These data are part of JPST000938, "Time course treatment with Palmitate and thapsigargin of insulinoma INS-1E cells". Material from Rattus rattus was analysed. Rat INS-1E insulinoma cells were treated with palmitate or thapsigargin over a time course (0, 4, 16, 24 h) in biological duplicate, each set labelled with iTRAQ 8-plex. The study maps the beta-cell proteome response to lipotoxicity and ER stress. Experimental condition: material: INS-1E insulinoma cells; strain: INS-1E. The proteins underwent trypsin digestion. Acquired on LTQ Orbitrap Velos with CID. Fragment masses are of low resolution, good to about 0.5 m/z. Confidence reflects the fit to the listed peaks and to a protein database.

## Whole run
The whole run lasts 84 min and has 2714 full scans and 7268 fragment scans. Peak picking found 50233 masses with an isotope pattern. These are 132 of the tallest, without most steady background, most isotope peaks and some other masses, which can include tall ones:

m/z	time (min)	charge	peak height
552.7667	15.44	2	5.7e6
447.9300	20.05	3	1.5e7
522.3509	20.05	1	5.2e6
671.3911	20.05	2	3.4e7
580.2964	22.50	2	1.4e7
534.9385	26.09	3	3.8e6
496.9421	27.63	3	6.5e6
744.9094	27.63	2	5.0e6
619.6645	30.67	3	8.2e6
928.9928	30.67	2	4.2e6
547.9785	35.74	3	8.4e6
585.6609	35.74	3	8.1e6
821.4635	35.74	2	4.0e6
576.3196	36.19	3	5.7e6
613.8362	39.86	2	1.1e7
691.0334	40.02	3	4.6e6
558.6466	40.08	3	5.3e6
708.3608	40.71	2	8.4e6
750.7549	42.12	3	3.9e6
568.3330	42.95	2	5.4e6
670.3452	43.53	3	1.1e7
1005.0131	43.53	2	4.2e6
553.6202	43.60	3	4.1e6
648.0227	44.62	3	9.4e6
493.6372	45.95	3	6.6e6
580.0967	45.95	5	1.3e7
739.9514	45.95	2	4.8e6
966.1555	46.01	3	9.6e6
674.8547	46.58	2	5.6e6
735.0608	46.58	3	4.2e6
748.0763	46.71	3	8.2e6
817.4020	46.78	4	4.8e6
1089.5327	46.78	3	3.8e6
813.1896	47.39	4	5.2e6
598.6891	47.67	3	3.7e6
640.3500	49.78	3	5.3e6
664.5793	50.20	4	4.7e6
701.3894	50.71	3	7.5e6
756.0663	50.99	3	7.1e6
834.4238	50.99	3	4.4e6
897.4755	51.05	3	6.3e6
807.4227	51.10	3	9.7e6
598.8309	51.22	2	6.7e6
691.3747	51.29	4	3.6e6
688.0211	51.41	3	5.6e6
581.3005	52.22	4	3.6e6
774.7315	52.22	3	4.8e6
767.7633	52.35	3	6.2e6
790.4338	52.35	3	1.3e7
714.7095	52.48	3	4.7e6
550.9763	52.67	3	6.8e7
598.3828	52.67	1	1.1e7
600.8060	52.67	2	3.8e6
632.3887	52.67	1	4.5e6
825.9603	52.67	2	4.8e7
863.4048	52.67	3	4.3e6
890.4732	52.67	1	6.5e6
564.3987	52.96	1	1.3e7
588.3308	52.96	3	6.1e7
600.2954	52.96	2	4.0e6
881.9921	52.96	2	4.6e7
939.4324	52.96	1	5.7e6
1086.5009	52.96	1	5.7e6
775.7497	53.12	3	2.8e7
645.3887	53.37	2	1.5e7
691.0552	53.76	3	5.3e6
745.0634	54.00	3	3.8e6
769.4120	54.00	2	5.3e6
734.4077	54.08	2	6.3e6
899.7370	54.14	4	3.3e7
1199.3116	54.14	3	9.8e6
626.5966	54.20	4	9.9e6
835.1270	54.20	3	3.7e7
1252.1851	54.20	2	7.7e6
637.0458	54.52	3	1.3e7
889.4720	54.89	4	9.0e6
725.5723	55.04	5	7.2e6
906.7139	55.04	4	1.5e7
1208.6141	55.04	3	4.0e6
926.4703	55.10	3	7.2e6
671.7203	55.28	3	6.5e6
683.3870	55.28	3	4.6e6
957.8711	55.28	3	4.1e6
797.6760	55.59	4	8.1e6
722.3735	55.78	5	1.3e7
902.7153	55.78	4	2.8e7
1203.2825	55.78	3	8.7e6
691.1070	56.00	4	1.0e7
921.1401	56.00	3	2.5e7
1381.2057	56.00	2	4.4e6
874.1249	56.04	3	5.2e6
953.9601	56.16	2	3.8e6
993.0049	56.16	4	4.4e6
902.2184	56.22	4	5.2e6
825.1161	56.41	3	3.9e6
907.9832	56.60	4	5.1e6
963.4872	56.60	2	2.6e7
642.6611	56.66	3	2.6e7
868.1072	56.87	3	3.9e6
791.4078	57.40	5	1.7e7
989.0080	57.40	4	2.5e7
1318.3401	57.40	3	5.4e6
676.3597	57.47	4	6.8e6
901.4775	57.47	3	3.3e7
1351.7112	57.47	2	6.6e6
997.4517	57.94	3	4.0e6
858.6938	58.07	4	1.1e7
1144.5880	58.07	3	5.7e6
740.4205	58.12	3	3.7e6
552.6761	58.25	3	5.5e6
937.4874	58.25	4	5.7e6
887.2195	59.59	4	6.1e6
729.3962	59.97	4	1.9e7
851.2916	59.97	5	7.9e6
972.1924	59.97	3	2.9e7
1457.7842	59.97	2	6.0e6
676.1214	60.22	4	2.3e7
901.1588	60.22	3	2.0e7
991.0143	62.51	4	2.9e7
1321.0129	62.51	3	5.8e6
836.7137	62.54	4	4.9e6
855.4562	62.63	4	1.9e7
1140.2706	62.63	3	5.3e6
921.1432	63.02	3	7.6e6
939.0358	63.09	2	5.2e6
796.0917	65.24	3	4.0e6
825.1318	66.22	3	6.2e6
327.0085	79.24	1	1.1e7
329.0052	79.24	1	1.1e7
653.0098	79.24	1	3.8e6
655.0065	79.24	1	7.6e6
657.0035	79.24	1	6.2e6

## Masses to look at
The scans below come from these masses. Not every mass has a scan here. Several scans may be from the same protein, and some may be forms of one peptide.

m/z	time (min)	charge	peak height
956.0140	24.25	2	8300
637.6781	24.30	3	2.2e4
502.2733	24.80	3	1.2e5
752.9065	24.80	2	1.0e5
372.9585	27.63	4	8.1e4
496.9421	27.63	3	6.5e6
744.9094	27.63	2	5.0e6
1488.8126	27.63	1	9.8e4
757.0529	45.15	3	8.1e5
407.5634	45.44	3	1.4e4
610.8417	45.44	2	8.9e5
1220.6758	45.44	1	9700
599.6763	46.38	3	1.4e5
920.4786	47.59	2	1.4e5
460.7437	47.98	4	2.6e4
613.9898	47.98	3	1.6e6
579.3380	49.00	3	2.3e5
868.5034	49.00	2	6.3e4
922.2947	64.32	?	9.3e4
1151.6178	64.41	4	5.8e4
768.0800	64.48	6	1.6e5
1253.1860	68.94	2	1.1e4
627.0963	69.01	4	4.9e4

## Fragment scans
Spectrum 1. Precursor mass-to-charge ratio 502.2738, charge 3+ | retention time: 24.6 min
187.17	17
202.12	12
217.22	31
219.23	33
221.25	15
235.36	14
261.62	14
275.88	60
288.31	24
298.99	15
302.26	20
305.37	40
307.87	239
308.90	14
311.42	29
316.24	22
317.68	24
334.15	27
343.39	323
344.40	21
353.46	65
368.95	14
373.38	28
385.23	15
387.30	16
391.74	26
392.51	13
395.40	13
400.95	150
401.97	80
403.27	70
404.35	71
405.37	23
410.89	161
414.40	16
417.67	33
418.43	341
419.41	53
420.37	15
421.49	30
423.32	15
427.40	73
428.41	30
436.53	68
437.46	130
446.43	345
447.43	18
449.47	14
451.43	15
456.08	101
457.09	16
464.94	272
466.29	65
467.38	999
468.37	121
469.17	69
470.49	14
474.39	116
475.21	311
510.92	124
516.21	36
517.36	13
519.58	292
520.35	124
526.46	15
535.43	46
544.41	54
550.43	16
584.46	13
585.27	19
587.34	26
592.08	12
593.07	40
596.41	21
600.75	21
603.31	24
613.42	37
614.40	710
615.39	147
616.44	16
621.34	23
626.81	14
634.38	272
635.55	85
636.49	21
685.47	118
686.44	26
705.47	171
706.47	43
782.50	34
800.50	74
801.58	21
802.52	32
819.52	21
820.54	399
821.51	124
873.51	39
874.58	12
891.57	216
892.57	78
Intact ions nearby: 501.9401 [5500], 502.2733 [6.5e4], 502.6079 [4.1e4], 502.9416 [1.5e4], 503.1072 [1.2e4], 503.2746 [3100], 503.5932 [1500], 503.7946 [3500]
ID: [+304.2054]-LTDADAM[+31.9898]K[+304.2054] [90%]
Marked peaks:
614.40 → y2
307.87 → y2(2+)
685.47 → y3
343.39 → y3(2+)
800.50 → y4
400.95 → y4(2+)
544.41 → y7(2+)
418.43 → b1
634.38 → b3
705.47 → b4
820.54 → b5
410.89 → b5(2+)
891.57 → b6
446.43 → b6(2+)
596.41 → y2-H2O
802.52 → b5-H2O
873.51 → b6-H2O
437.46 → b6-H2O(2+)
419.41 → b1 isotope
615.39 → y2 isotope
635.55 → b3 isotope
686.44 → y3 isotope
706.47 → b4 isotope
801.58 → y4 isotope
821.51 → b5 isotope
874.58 → b6-H2O isotope
892.57 → b6 isotope

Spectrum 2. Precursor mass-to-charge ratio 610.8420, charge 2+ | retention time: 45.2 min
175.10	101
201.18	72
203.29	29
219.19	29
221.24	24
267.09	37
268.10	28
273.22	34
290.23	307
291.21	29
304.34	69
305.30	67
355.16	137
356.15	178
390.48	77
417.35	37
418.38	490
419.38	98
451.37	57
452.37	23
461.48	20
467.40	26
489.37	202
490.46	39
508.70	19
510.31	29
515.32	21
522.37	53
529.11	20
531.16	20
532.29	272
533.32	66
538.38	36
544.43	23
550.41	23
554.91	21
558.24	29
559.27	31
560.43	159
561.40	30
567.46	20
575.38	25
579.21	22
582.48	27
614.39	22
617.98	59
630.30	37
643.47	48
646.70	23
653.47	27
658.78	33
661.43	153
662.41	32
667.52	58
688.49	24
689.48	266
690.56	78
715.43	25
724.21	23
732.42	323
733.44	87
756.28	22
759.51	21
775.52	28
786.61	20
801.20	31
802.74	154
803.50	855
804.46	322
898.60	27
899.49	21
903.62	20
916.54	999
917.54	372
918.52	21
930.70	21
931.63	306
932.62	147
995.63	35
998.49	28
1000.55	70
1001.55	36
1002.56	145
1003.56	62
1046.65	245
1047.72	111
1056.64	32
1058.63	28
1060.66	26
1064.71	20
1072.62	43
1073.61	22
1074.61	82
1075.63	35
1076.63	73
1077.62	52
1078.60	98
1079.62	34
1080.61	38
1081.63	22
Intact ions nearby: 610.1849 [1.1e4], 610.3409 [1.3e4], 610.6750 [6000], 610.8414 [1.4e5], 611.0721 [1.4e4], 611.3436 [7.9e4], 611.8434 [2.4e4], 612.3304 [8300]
ID: [+304.2054]-LAAELEDR [99%]
Marked peaks:
175.10 → y1
290.23 → y2
532.29 → y4
661.43 → y5
732.42 → y6
803.50 → y7
418.38 → b1
489.37 → b2
560.43 → b3
689.48 → b4
802.74 → b5
931.63 → b6
1046.65 → b7
273.22 → y2-NH3
515.32 → y4-NH3
643.47 → y5-H2O
715.43 → y6-NH3
390.48 → a1
461.48 → a2
903.62 → a6
490.46 → b2 isotope
533.32 → y4 isotope
561.40 → b3 isotope
662.41 → y5 isotope
690.56 → b4 isotope
733.44 → y6 isotope
804.46 → y7 isotope
932.62 → b6 isotope
1047.72 → b7 isotope

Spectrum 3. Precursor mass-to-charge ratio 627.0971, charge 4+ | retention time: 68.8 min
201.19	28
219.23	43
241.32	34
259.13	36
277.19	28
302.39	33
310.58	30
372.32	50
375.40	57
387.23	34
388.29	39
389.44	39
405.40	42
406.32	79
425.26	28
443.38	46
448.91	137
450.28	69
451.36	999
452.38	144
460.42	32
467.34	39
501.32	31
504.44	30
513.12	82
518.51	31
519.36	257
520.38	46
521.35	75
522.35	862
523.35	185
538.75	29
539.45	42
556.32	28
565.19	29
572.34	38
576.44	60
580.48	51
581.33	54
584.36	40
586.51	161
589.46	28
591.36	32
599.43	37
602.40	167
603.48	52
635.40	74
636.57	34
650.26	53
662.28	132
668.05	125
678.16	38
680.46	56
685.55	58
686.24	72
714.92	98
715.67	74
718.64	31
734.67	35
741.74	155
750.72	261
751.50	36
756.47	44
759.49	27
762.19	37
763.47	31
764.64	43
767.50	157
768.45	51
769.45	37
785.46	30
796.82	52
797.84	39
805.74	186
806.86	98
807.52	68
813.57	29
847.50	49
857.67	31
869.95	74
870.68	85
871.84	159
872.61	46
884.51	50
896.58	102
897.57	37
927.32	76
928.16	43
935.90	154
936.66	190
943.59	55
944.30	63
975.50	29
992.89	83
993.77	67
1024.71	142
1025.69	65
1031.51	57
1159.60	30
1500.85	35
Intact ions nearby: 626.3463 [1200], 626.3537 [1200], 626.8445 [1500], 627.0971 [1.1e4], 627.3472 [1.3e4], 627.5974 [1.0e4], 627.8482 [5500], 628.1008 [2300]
ID: [+304.2054]-TITFEQFQEALEELAK[+304.2054] [99%]
Marked peaks:
451.36 → y1
522.35 → y2
635.40 → y3
764.64 → y4
668.05 → y9(2+)
805.74 → y11(2+)
943.59 → y13(2+)
406.32 → b1
519.36 → b2
767.50 → b4
896.58 → b5
448.91 → b5(2+)
1024.71 → b6
513.12 → b6(2+)
586.51 → b7(2+)
714.92 → b9(2+)
750.72 → b10(2+)
871.84 → b12(2+)
935.90 → b13(2+)
992.89 → b14(2+)
602.40 → b3-H2O
741.74 → y10(2+) or b10-H2O(2+)
452.38 → y1 isotope
520.38 → b2 isotope
523.35 → y2 isotope
603.48 → b3-H2O isotope
636.57 → y3 isotope
768.45 → b4 isotope
897.57 → b5 isotope
1025.69 → b6 isotope

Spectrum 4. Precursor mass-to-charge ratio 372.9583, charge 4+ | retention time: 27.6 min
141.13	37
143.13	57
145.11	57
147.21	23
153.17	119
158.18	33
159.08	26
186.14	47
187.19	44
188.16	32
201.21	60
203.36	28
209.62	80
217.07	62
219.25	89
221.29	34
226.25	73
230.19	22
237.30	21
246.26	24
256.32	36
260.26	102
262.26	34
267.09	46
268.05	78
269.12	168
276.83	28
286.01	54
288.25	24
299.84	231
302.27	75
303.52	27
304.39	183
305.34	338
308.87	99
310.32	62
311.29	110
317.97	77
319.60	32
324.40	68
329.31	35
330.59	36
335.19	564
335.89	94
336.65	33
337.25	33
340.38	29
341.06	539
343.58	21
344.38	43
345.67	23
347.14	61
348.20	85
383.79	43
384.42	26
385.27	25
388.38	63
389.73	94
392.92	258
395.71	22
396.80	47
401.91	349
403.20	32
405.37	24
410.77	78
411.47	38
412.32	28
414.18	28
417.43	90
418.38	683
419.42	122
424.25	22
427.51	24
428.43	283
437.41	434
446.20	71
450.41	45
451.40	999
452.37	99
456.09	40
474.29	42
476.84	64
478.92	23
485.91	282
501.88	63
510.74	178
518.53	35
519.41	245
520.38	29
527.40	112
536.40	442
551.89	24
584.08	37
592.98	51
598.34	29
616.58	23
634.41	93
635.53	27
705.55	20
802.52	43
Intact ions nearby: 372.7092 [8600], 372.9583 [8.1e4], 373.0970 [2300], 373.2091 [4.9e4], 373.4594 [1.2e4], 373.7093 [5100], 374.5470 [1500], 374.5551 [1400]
Compared with scan 1, this peptide measures about 16.00 Da lighter. The peaks in common include scan 1's b1, b3 and b4. Moved by the same mass, divided by the ion's charge: scan 1's y2 to 598.34, y2(2+) to 299.84, y3(2+) to 335.19, y4(2+) to 392.92, y7(2+) to 536.40.
ID: [+304.2054]-LTDADAM[+15.9949]K[+304.2054] [99%]
Marked peaks:
451.40 → y1
598.34 → y2
299.84 → y2(2+)
335.19 → y3(2+)
392.92 → y4(2+)
428.43 → y5(2+)
485.91 → y6(2+)
536.40 → y7(2+)
418.38 → b1
519.41 → b2
634.41 → b3
705.55 → b4
527.40 → y7-H2O(2+)
401.91 → b5-H2O(2+)
437.41 → b6-H2O(2+)
510.74 → b7-H2O(2+)
419.42 → b1 isotope
452.37 → y1 isotope
520.38 → b2 isotope
635.53 → b3 isotope

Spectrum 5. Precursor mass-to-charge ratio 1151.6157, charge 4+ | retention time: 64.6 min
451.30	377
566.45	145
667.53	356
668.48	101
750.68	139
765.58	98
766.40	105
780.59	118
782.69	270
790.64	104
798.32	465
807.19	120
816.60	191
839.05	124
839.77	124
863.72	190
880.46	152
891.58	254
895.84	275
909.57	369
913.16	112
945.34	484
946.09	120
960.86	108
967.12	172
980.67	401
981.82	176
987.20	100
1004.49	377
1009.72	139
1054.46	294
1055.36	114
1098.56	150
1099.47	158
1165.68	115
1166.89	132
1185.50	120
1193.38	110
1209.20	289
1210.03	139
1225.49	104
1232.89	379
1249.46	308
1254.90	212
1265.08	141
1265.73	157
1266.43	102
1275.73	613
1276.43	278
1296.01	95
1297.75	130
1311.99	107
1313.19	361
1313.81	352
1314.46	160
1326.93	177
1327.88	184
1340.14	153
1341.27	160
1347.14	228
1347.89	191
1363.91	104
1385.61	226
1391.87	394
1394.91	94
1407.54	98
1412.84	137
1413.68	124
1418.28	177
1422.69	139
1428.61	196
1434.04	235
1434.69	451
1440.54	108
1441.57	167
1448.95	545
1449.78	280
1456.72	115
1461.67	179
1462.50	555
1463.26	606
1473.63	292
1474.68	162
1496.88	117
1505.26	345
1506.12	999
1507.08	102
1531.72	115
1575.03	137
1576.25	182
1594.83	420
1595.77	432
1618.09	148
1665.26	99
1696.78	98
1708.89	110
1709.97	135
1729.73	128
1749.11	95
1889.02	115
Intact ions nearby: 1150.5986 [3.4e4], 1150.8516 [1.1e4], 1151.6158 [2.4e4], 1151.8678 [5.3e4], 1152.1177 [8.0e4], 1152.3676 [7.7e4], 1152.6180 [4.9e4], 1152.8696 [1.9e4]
ID: [+304.2054]-M[+15.9949]LAEDELRDAVLLVFANK[+304.2054]QDLPNAM[+15.9949]NAAEITDK[+304.2054] [99%]
Marked peaks:
451.30 → y1
566.45 → y2
667.53 → y3
780.59 → y4
909.57 → y5
980.67 → y6
1165.68 → y8
1594.83 → y12
1249.46 → y17(2+)
765.58 → b4
880.46 → b5
782.69 → b11(2+)
839.05 → b12(2+)
895.84 → b13(2+)
1889.02 → b14
945.34 → b14(2+)
1054.46 → b16(2+)
1448.95 → b20(2+)
1505.26 → b21(2+)
1313.19 → b30(3+)
891.58 → y5-H2O
1009.72 → b6 or b15-H2O(2+)
1275.73 → b29(3+) or y18-H2O(2+)
1347.14 → y31(3+) or b31(3+)
668.48 → y3 isotope
981.82 → y6 isotope
1595.77 → y12 isotope

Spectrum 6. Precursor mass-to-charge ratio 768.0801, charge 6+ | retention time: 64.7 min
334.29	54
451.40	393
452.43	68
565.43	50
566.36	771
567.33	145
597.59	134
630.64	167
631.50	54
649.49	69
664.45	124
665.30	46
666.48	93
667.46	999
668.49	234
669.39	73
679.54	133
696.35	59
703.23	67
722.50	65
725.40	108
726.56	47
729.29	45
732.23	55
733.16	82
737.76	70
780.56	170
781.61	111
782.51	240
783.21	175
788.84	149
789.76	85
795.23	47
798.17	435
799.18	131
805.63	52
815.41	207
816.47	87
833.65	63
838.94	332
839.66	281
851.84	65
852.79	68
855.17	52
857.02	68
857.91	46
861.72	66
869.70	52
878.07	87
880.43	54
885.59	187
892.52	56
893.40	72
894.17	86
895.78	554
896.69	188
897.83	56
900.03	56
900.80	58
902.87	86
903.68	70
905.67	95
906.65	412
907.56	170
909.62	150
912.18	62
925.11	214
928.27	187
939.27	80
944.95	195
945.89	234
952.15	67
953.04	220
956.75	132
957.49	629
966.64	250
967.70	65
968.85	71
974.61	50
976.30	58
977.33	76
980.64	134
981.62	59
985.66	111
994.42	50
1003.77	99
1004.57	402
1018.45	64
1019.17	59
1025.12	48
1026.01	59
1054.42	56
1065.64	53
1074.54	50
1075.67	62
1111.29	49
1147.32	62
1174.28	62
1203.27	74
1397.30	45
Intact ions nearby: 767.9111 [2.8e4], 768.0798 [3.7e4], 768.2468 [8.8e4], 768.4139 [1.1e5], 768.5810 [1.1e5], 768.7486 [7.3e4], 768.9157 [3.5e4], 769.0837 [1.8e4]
The same neutral mass as scan 5, in a different charge state and at about the same time. The peaks in common include scan 5's b13(2+), b14(2+), y1, y2, y3, y4, y5 and y6.
ID: [+304.2054]-M[+15.9949]LAEDELRDAVLLVFANK[+304.2054]QDLPNAM[+15.9949]NAAEITDK[+304.2054] [99%]
Marked peaks:
451.40 → y1
566.36 → y2
667.46 → y3
780.56 → y4
909.62 → y5
980.64 → y6
798.17 → y12(2+)
565.43 → b2
880.43 → b5
733.16 → b10(2+)
782.51 → b11(2+)
838.94 → b12(2+)
895.78 → b13(2+)
944.95 → b14(2+)
1111.29 → b17(2+)
885.59 → b18(3+)
928.27 → b19(3+)
966.64 → b20(3+)
649.49 → y3-H2O
892.52 → y5-NH3
567.33 → y2 isotope
668.49 → y3 isotope
781.61 → y4 isotope
981.62 → y6 isotope

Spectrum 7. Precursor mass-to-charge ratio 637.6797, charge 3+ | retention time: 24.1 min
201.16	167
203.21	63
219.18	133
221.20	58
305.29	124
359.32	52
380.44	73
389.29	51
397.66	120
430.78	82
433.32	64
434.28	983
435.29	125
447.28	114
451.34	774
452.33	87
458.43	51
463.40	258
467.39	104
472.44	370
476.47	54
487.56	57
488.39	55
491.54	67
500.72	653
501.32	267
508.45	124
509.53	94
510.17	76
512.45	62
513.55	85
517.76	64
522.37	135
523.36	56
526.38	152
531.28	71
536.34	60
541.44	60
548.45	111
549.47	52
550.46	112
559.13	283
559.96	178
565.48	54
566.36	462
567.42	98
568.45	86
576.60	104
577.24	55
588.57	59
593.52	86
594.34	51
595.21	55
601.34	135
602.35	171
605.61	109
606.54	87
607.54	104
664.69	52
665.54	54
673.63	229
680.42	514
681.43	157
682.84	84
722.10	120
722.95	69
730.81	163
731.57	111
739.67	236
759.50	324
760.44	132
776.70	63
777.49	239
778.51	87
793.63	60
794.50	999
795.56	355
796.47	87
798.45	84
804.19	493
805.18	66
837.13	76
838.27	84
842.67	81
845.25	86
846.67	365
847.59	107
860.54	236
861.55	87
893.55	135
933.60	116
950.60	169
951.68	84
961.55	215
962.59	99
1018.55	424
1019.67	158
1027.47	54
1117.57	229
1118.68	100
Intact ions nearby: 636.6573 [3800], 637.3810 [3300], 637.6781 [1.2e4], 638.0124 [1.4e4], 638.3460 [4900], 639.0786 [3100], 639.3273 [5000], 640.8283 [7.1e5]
ID: [+304.2054]-EPVETTGVNNDK[+304.2054] [99%]
Marked peaks:
451.34 → y1
566.36 → y2
680.42 → y3
794.50 → y4
893.55 → y5
447.28 → y5(2+)
950.60 → y6
526.38 → y7(2+)
739.67 → y11(2+)
434.28 → b1
531.28 → b2
759.50 → b4
860.54 → b5
961.55 → b6
1018.55 → b7
1117.57 → b8
673.63 → b10(2+)
433.32 → y1-H2O
472.44 → b6-H2O(2+)
500.72 → b7-H2O(2+)
550.46 → b8-H2O(2+)
607.54 → b9-H2O(2+)
602.35 → a3
435.29 → b1 isotope
452.33 → y1 isotope
567.42 → y2 isotope
681.43 → y3 isotope
760.44 → b4 isotope
795.56 → y4 isotope
861.55 → b5 isotope
951.68 → y6 isotope
962.59 → b6 isotope
1019.67 → b7 isotope
1118.68 → b8 isotope

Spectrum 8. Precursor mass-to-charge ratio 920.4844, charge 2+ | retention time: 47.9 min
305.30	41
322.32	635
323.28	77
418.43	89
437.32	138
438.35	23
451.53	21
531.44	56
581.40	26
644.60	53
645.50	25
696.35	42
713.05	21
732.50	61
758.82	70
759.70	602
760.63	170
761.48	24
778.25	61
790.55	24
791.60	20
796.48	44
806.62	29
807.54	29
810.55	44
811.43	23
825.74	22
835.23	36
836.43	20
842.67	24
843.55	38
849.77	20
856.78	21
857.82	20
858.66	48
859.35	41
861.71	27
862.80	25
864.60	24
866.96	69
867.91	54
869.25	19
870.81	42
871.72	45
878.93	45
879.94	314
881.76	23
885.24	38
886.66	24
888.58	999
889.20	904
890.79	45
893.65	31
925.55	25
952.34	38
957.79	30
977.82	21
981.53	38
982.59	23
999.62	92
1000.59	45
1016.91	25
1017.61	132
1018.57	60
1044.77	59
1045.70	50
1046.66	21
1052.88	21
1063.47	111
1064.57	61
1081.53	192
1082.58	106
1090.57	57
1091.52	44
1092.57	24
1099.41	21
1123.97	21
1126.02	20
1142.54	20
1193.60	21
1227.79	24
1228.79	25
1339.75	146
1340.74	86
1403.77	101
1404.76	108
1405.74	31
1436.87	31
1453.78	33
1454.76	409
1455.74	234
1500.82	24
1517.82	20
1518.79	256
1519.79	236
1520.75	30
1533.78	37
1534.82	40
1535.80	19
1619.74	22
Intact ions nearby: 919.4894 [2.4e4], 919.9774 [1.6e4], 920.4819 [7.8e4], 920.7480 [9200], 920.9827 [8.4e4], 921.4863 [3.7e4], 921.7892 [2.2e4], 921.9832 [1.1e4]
ID: [+304.2054]-LLLDERPM[+15.9949]DDFR [99%]
Marked peaks:
322.32 → y2
437.32 → y3
796.48 → y6
1081.53 → y8
418.43 → b1
531.44 → b2
644.60 → b3
759.70 → b4
888.58 → b5
1044.77 → b6
1403.77 → b9
1518.79 → b10
305.30 → y2-NH3
1063.47 → y8-H2O
1404.76 → y11-H2O
1500.82 → b10-H2O
438.35 → y3 isotope
645.50 → b3 isotope
760.63 → b4 isotope
1045.70 → b6 isotope
1082.58 → y8 isotope
1519.79 → b10 isotope

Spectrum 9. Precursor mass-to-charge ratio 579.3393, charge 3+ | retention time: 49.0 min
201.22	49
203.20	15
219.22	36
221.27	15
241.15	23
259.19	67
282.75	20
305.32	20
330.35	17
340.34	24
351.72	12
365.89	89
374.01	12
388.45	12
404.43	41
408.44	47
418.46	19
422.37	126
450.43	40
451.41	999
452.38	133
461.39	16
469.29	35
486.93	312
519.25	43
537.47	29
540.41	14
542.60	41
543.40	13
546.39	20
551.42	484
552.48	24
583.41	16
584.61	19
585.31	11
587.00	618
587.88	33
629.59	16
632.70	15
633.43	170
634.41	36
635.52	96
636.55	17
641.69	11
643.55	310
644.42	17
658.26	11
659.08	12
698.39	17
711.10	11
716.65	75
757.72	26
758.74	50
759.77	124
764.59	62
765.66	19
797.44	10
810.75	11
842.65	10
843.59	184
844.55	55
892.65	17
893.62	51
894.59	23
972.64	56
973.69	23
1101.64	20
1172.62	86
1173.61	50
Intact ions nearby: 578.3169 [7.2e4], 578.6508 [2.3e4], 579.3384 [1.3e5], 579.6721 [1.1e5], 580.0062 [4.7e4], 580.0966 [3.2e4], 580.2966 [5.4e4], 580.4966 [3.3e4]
ID: [+304.2054]-VDNPLEEAIK[+304.2054] [99%]
Marked peaks:
451.41 → y1
635.52 → y3
764.59 → y4
893.62 → y5
404.43 → b1
519.25 → b2
633.43 → b3
365.89 → b4(2+)
843.59 → b5
422.37 → b5(2+)
972.64 → b6
486.93 → b6(2+)
1101.64 → b7
551.42 → b7(2+)
1172.62 → b8
587.00 → b8(2+)
643.55 → b9(2+)
542.60 → b7-H2O(2+)
452.38 → y1 isotope
636.55 → y3 isotope
765.66 → y4 isotope
844.55 → b5 isotope
894.59 → y5 isotope
973.69 → b6 isotope
1173.61 → b8 isotope

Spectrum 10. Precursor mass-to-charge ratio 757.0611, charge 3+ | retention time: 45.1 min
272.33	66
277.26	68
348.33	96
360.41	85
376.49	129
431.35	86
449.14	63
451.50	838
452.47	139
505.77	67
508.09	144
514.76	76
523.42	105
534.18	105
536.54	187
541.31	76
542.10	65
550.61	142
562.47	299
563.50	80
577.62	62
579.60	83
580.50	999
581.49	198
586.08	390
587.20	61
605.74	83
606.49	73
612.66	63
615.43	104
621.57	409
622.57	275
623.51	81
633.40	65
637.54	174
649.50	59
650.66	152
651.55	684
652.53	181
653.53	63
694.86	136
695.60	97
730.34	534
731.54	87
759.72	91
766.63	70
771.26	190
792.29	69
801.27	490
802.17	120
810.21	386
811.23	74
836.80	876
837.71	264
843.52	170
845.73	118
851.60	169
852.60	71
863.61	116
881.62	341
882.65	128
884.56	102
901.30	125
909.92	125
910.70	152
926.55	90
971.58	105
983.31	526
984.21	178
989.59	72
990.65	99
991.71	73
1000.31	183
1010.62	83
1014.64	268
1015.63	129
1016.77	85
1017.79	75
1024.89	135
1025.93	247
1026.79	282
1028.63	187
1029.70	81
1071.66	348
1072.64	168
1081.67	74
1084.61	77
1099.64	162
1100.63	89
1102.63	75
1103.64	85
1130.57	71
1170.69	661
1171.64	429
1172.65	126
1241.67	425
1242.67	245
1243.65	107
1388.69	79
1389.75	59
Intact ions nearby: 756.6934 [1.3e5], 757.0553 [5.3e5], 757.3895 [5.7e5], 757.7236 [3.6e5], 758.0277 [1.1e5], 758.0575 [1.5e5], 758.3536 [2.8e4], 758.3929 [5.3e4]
ID: [+304.2054]-AFVDNYGVAM[+15.9949]ETAEK[+304.2054] [99%]
Marked peaks:
451.50 → y1
580.50 → y2
651.55 → y3
881.62 → y5
1028.63 → y6
1099.64 → y7
550.61 → y7(2+)
376.49 → b1
523.42 → b2
851.60 → b5
1014.64 → b6
1071.66 → b7
536.54 → b7(2+)
1170.69 → b8
586.08 → b8(2+)
1241.67 → b9
621.57 → b9(2+)
1388.69 → b10
759.72 → b11(2+)
810.21 → b12(2+)
845.73 → b13(2+)
562.47 → y2-H2O
633.40 → y3-H2O
863.61 → y5-H2O
1010.62 → y6-H2O
1081.67 → y7-H2O
612.66 → b9-H2O(2+)
801.27 → b12-H2O(2+)
836.80 → b13-H2O(2+)
348.33 → a1
452.47 → y1 isotope
563.50 → y2-H2O isotope
581.49 → y2 isotope
652.53 → y3 isotope
852.60 → b5 isotope
882.65 → y5 isotope
1015.63 → b6 isotope
1029.70 → y6 isotope
1072.64 → b7 isotope
1100.63 → y7 isotope
1171.64 → b8 isotope
1242.67 → b9 isotope
1389.75 → b10 isotope

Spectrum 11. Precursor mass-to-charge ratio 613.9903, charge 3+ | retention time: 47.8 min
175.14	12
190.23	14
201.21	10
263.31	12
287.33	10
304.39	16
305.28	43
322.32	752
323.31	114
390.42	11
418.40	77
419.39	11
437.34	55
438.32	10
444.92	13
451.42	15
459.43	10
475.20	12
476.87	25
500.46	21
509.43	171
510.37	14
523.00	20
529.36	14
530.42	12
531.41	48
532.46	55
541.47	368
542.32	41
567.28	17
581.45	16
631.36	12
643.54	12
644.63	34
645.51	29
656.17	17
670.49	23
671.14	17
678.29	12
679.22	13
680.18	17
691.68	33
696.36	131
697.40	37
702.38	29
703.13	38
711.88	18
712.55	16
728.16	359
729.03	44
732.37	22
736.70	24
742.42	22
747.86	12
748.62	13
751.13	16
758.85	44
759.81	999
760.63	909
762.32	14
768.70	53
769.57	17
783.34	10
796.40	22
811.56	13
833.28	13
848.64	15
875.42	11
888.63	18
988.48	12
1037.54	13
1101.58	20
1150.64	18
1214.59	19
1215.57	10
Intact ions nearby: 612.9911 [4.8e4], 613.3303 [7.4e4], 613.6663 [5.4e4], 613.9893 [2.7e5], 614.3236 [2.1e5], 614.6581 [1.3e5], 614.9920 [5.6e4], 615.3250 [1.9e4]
Same neutral mass as scan 8, in a different charge state and at about the same time. Recurring here: scan 8's b1, b2, b3, y2, y3 and y6.
ID: [+304.2054]-LLLDERPM[+15.9949]DDFR [99%]
Marked peaks:
322.32 → y2
437.34 → y3
796.40 → y6
476.87 → y7(2+)
541.47 → y8(2+)
418.40 → b1
531.41 → b2
644.63 → b3
523.00 → b6(2+)
759.81 → b10(2+)
305.28 → y2-NH3
532.46 → y8-H2O(2+)
419.39 → b1 isotope
438.32 → y3 isotope

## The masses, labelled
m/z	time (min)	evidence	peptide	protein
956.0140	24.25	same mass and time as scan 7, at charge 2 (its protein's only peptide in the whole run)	[+304.2054]-EPVETTGVNNDK[+304.2054]	Ciapin1 (rests on one peptide)
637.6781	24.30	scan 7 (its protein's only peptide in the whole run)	[+304.2054]-EPVETTGVNNDK[+304.2054]	Ciapin1 (rests on one peptide)
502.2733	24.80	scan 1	[+304.2054]-LTDADAM[+31.9898]K[+304.2054]	Atp5f1a
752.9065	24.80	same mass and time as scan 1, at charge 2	[+304.2054]-LTDADAM[+31.9898]K[+304.2054]	Atp5f1a
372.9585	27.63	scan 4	[+304.2054]-LTDADAM[+15.9949]K[+304.2054]	Atp5f1a
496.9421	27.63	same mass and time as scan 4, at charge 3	[+304.2054]-LTDADAM[+15.9949]K[+304.2054]	Atp5f1a
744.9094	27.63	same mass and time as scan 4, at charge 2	[+304.2054]-LTDADAM[+15.9949]K[+304.2054]	Atp5f1a
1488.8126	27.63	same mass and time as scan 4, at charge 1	[+304.2054]-LTDADAM[+15.9949]K[+304.2054]	Atp5f1a
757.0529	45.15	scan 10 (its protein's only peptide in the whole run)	[+304.2054]-AFVDNYGVAM[+15.9949]ETAEK[+304.2054]	Bcr (rests on one peptide)
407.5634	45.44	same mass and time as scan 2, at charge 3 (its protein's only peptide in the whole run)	[+304.2054]-LAAELEDR	Rprd1b (rests on one peptide)
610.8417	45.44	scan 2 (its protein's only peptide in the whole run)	[+304.2054]-LAAELEDR	Rprd1b (rests on one peptide)
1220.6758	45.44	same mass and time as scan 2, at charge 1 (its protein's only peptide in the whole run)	[+304.2054]-LAAELEDR	Rprd1b (rests on one peptide)
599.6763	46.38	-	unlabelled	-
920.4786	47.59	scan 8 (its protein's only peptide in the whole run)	[+304.2054]-LLLDERPM[+15.9949]DDFR	Pnma8b (rests on one peptide)
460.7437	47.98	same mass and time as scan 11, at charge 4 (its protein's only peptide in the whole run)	[+304.2054]-LLLDERPM[+15.9949]DDFR	Pnma8b (rests on one peptide)
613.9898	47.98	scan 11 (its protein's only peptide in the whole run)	[+304.2054]-LLLDERPM[+15.9949]DDFR	Pnma8b (rests on one peptide)
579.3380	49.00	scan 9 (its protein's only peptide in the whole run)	[+304.2054]-VDNPLEEAIK[+304.2054]	Naa16 (rests on one peptide)
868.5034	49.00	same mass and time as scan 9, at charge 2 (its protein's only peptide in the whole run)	[+304.2054]-VDNPLEEAIK[+304.2054]	Naa16 (rests on one peptide)
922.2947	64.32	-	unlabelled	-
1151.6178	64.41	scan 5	[+304.2054]-M[+15.9949]LAEDELRDAVLLVFANK[+304.2054]QDLPNAM[+15.9949]NAAEITDK[+304.2054]	Arf1 (or a close relative)
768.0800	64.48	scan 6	[+304.2054]-M[+15.9949]LAEDELRDAVLLVFANK[+304.2054]QDLPNAM[+15.9949]NAAEITDK[+304.2054]	Arf1 (or a close relative)
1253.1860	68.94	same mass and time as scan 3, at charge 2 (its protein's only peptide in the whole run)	[+304.2054]-TITFEQFQEALEELAK[+304.2054]	Tppp (rests on one peptide)
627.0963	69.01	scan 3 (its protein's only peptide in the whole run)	[+304.2054]-TITFEQFQEALEELAK[+304.2054]	Tppp (rests on one peptide)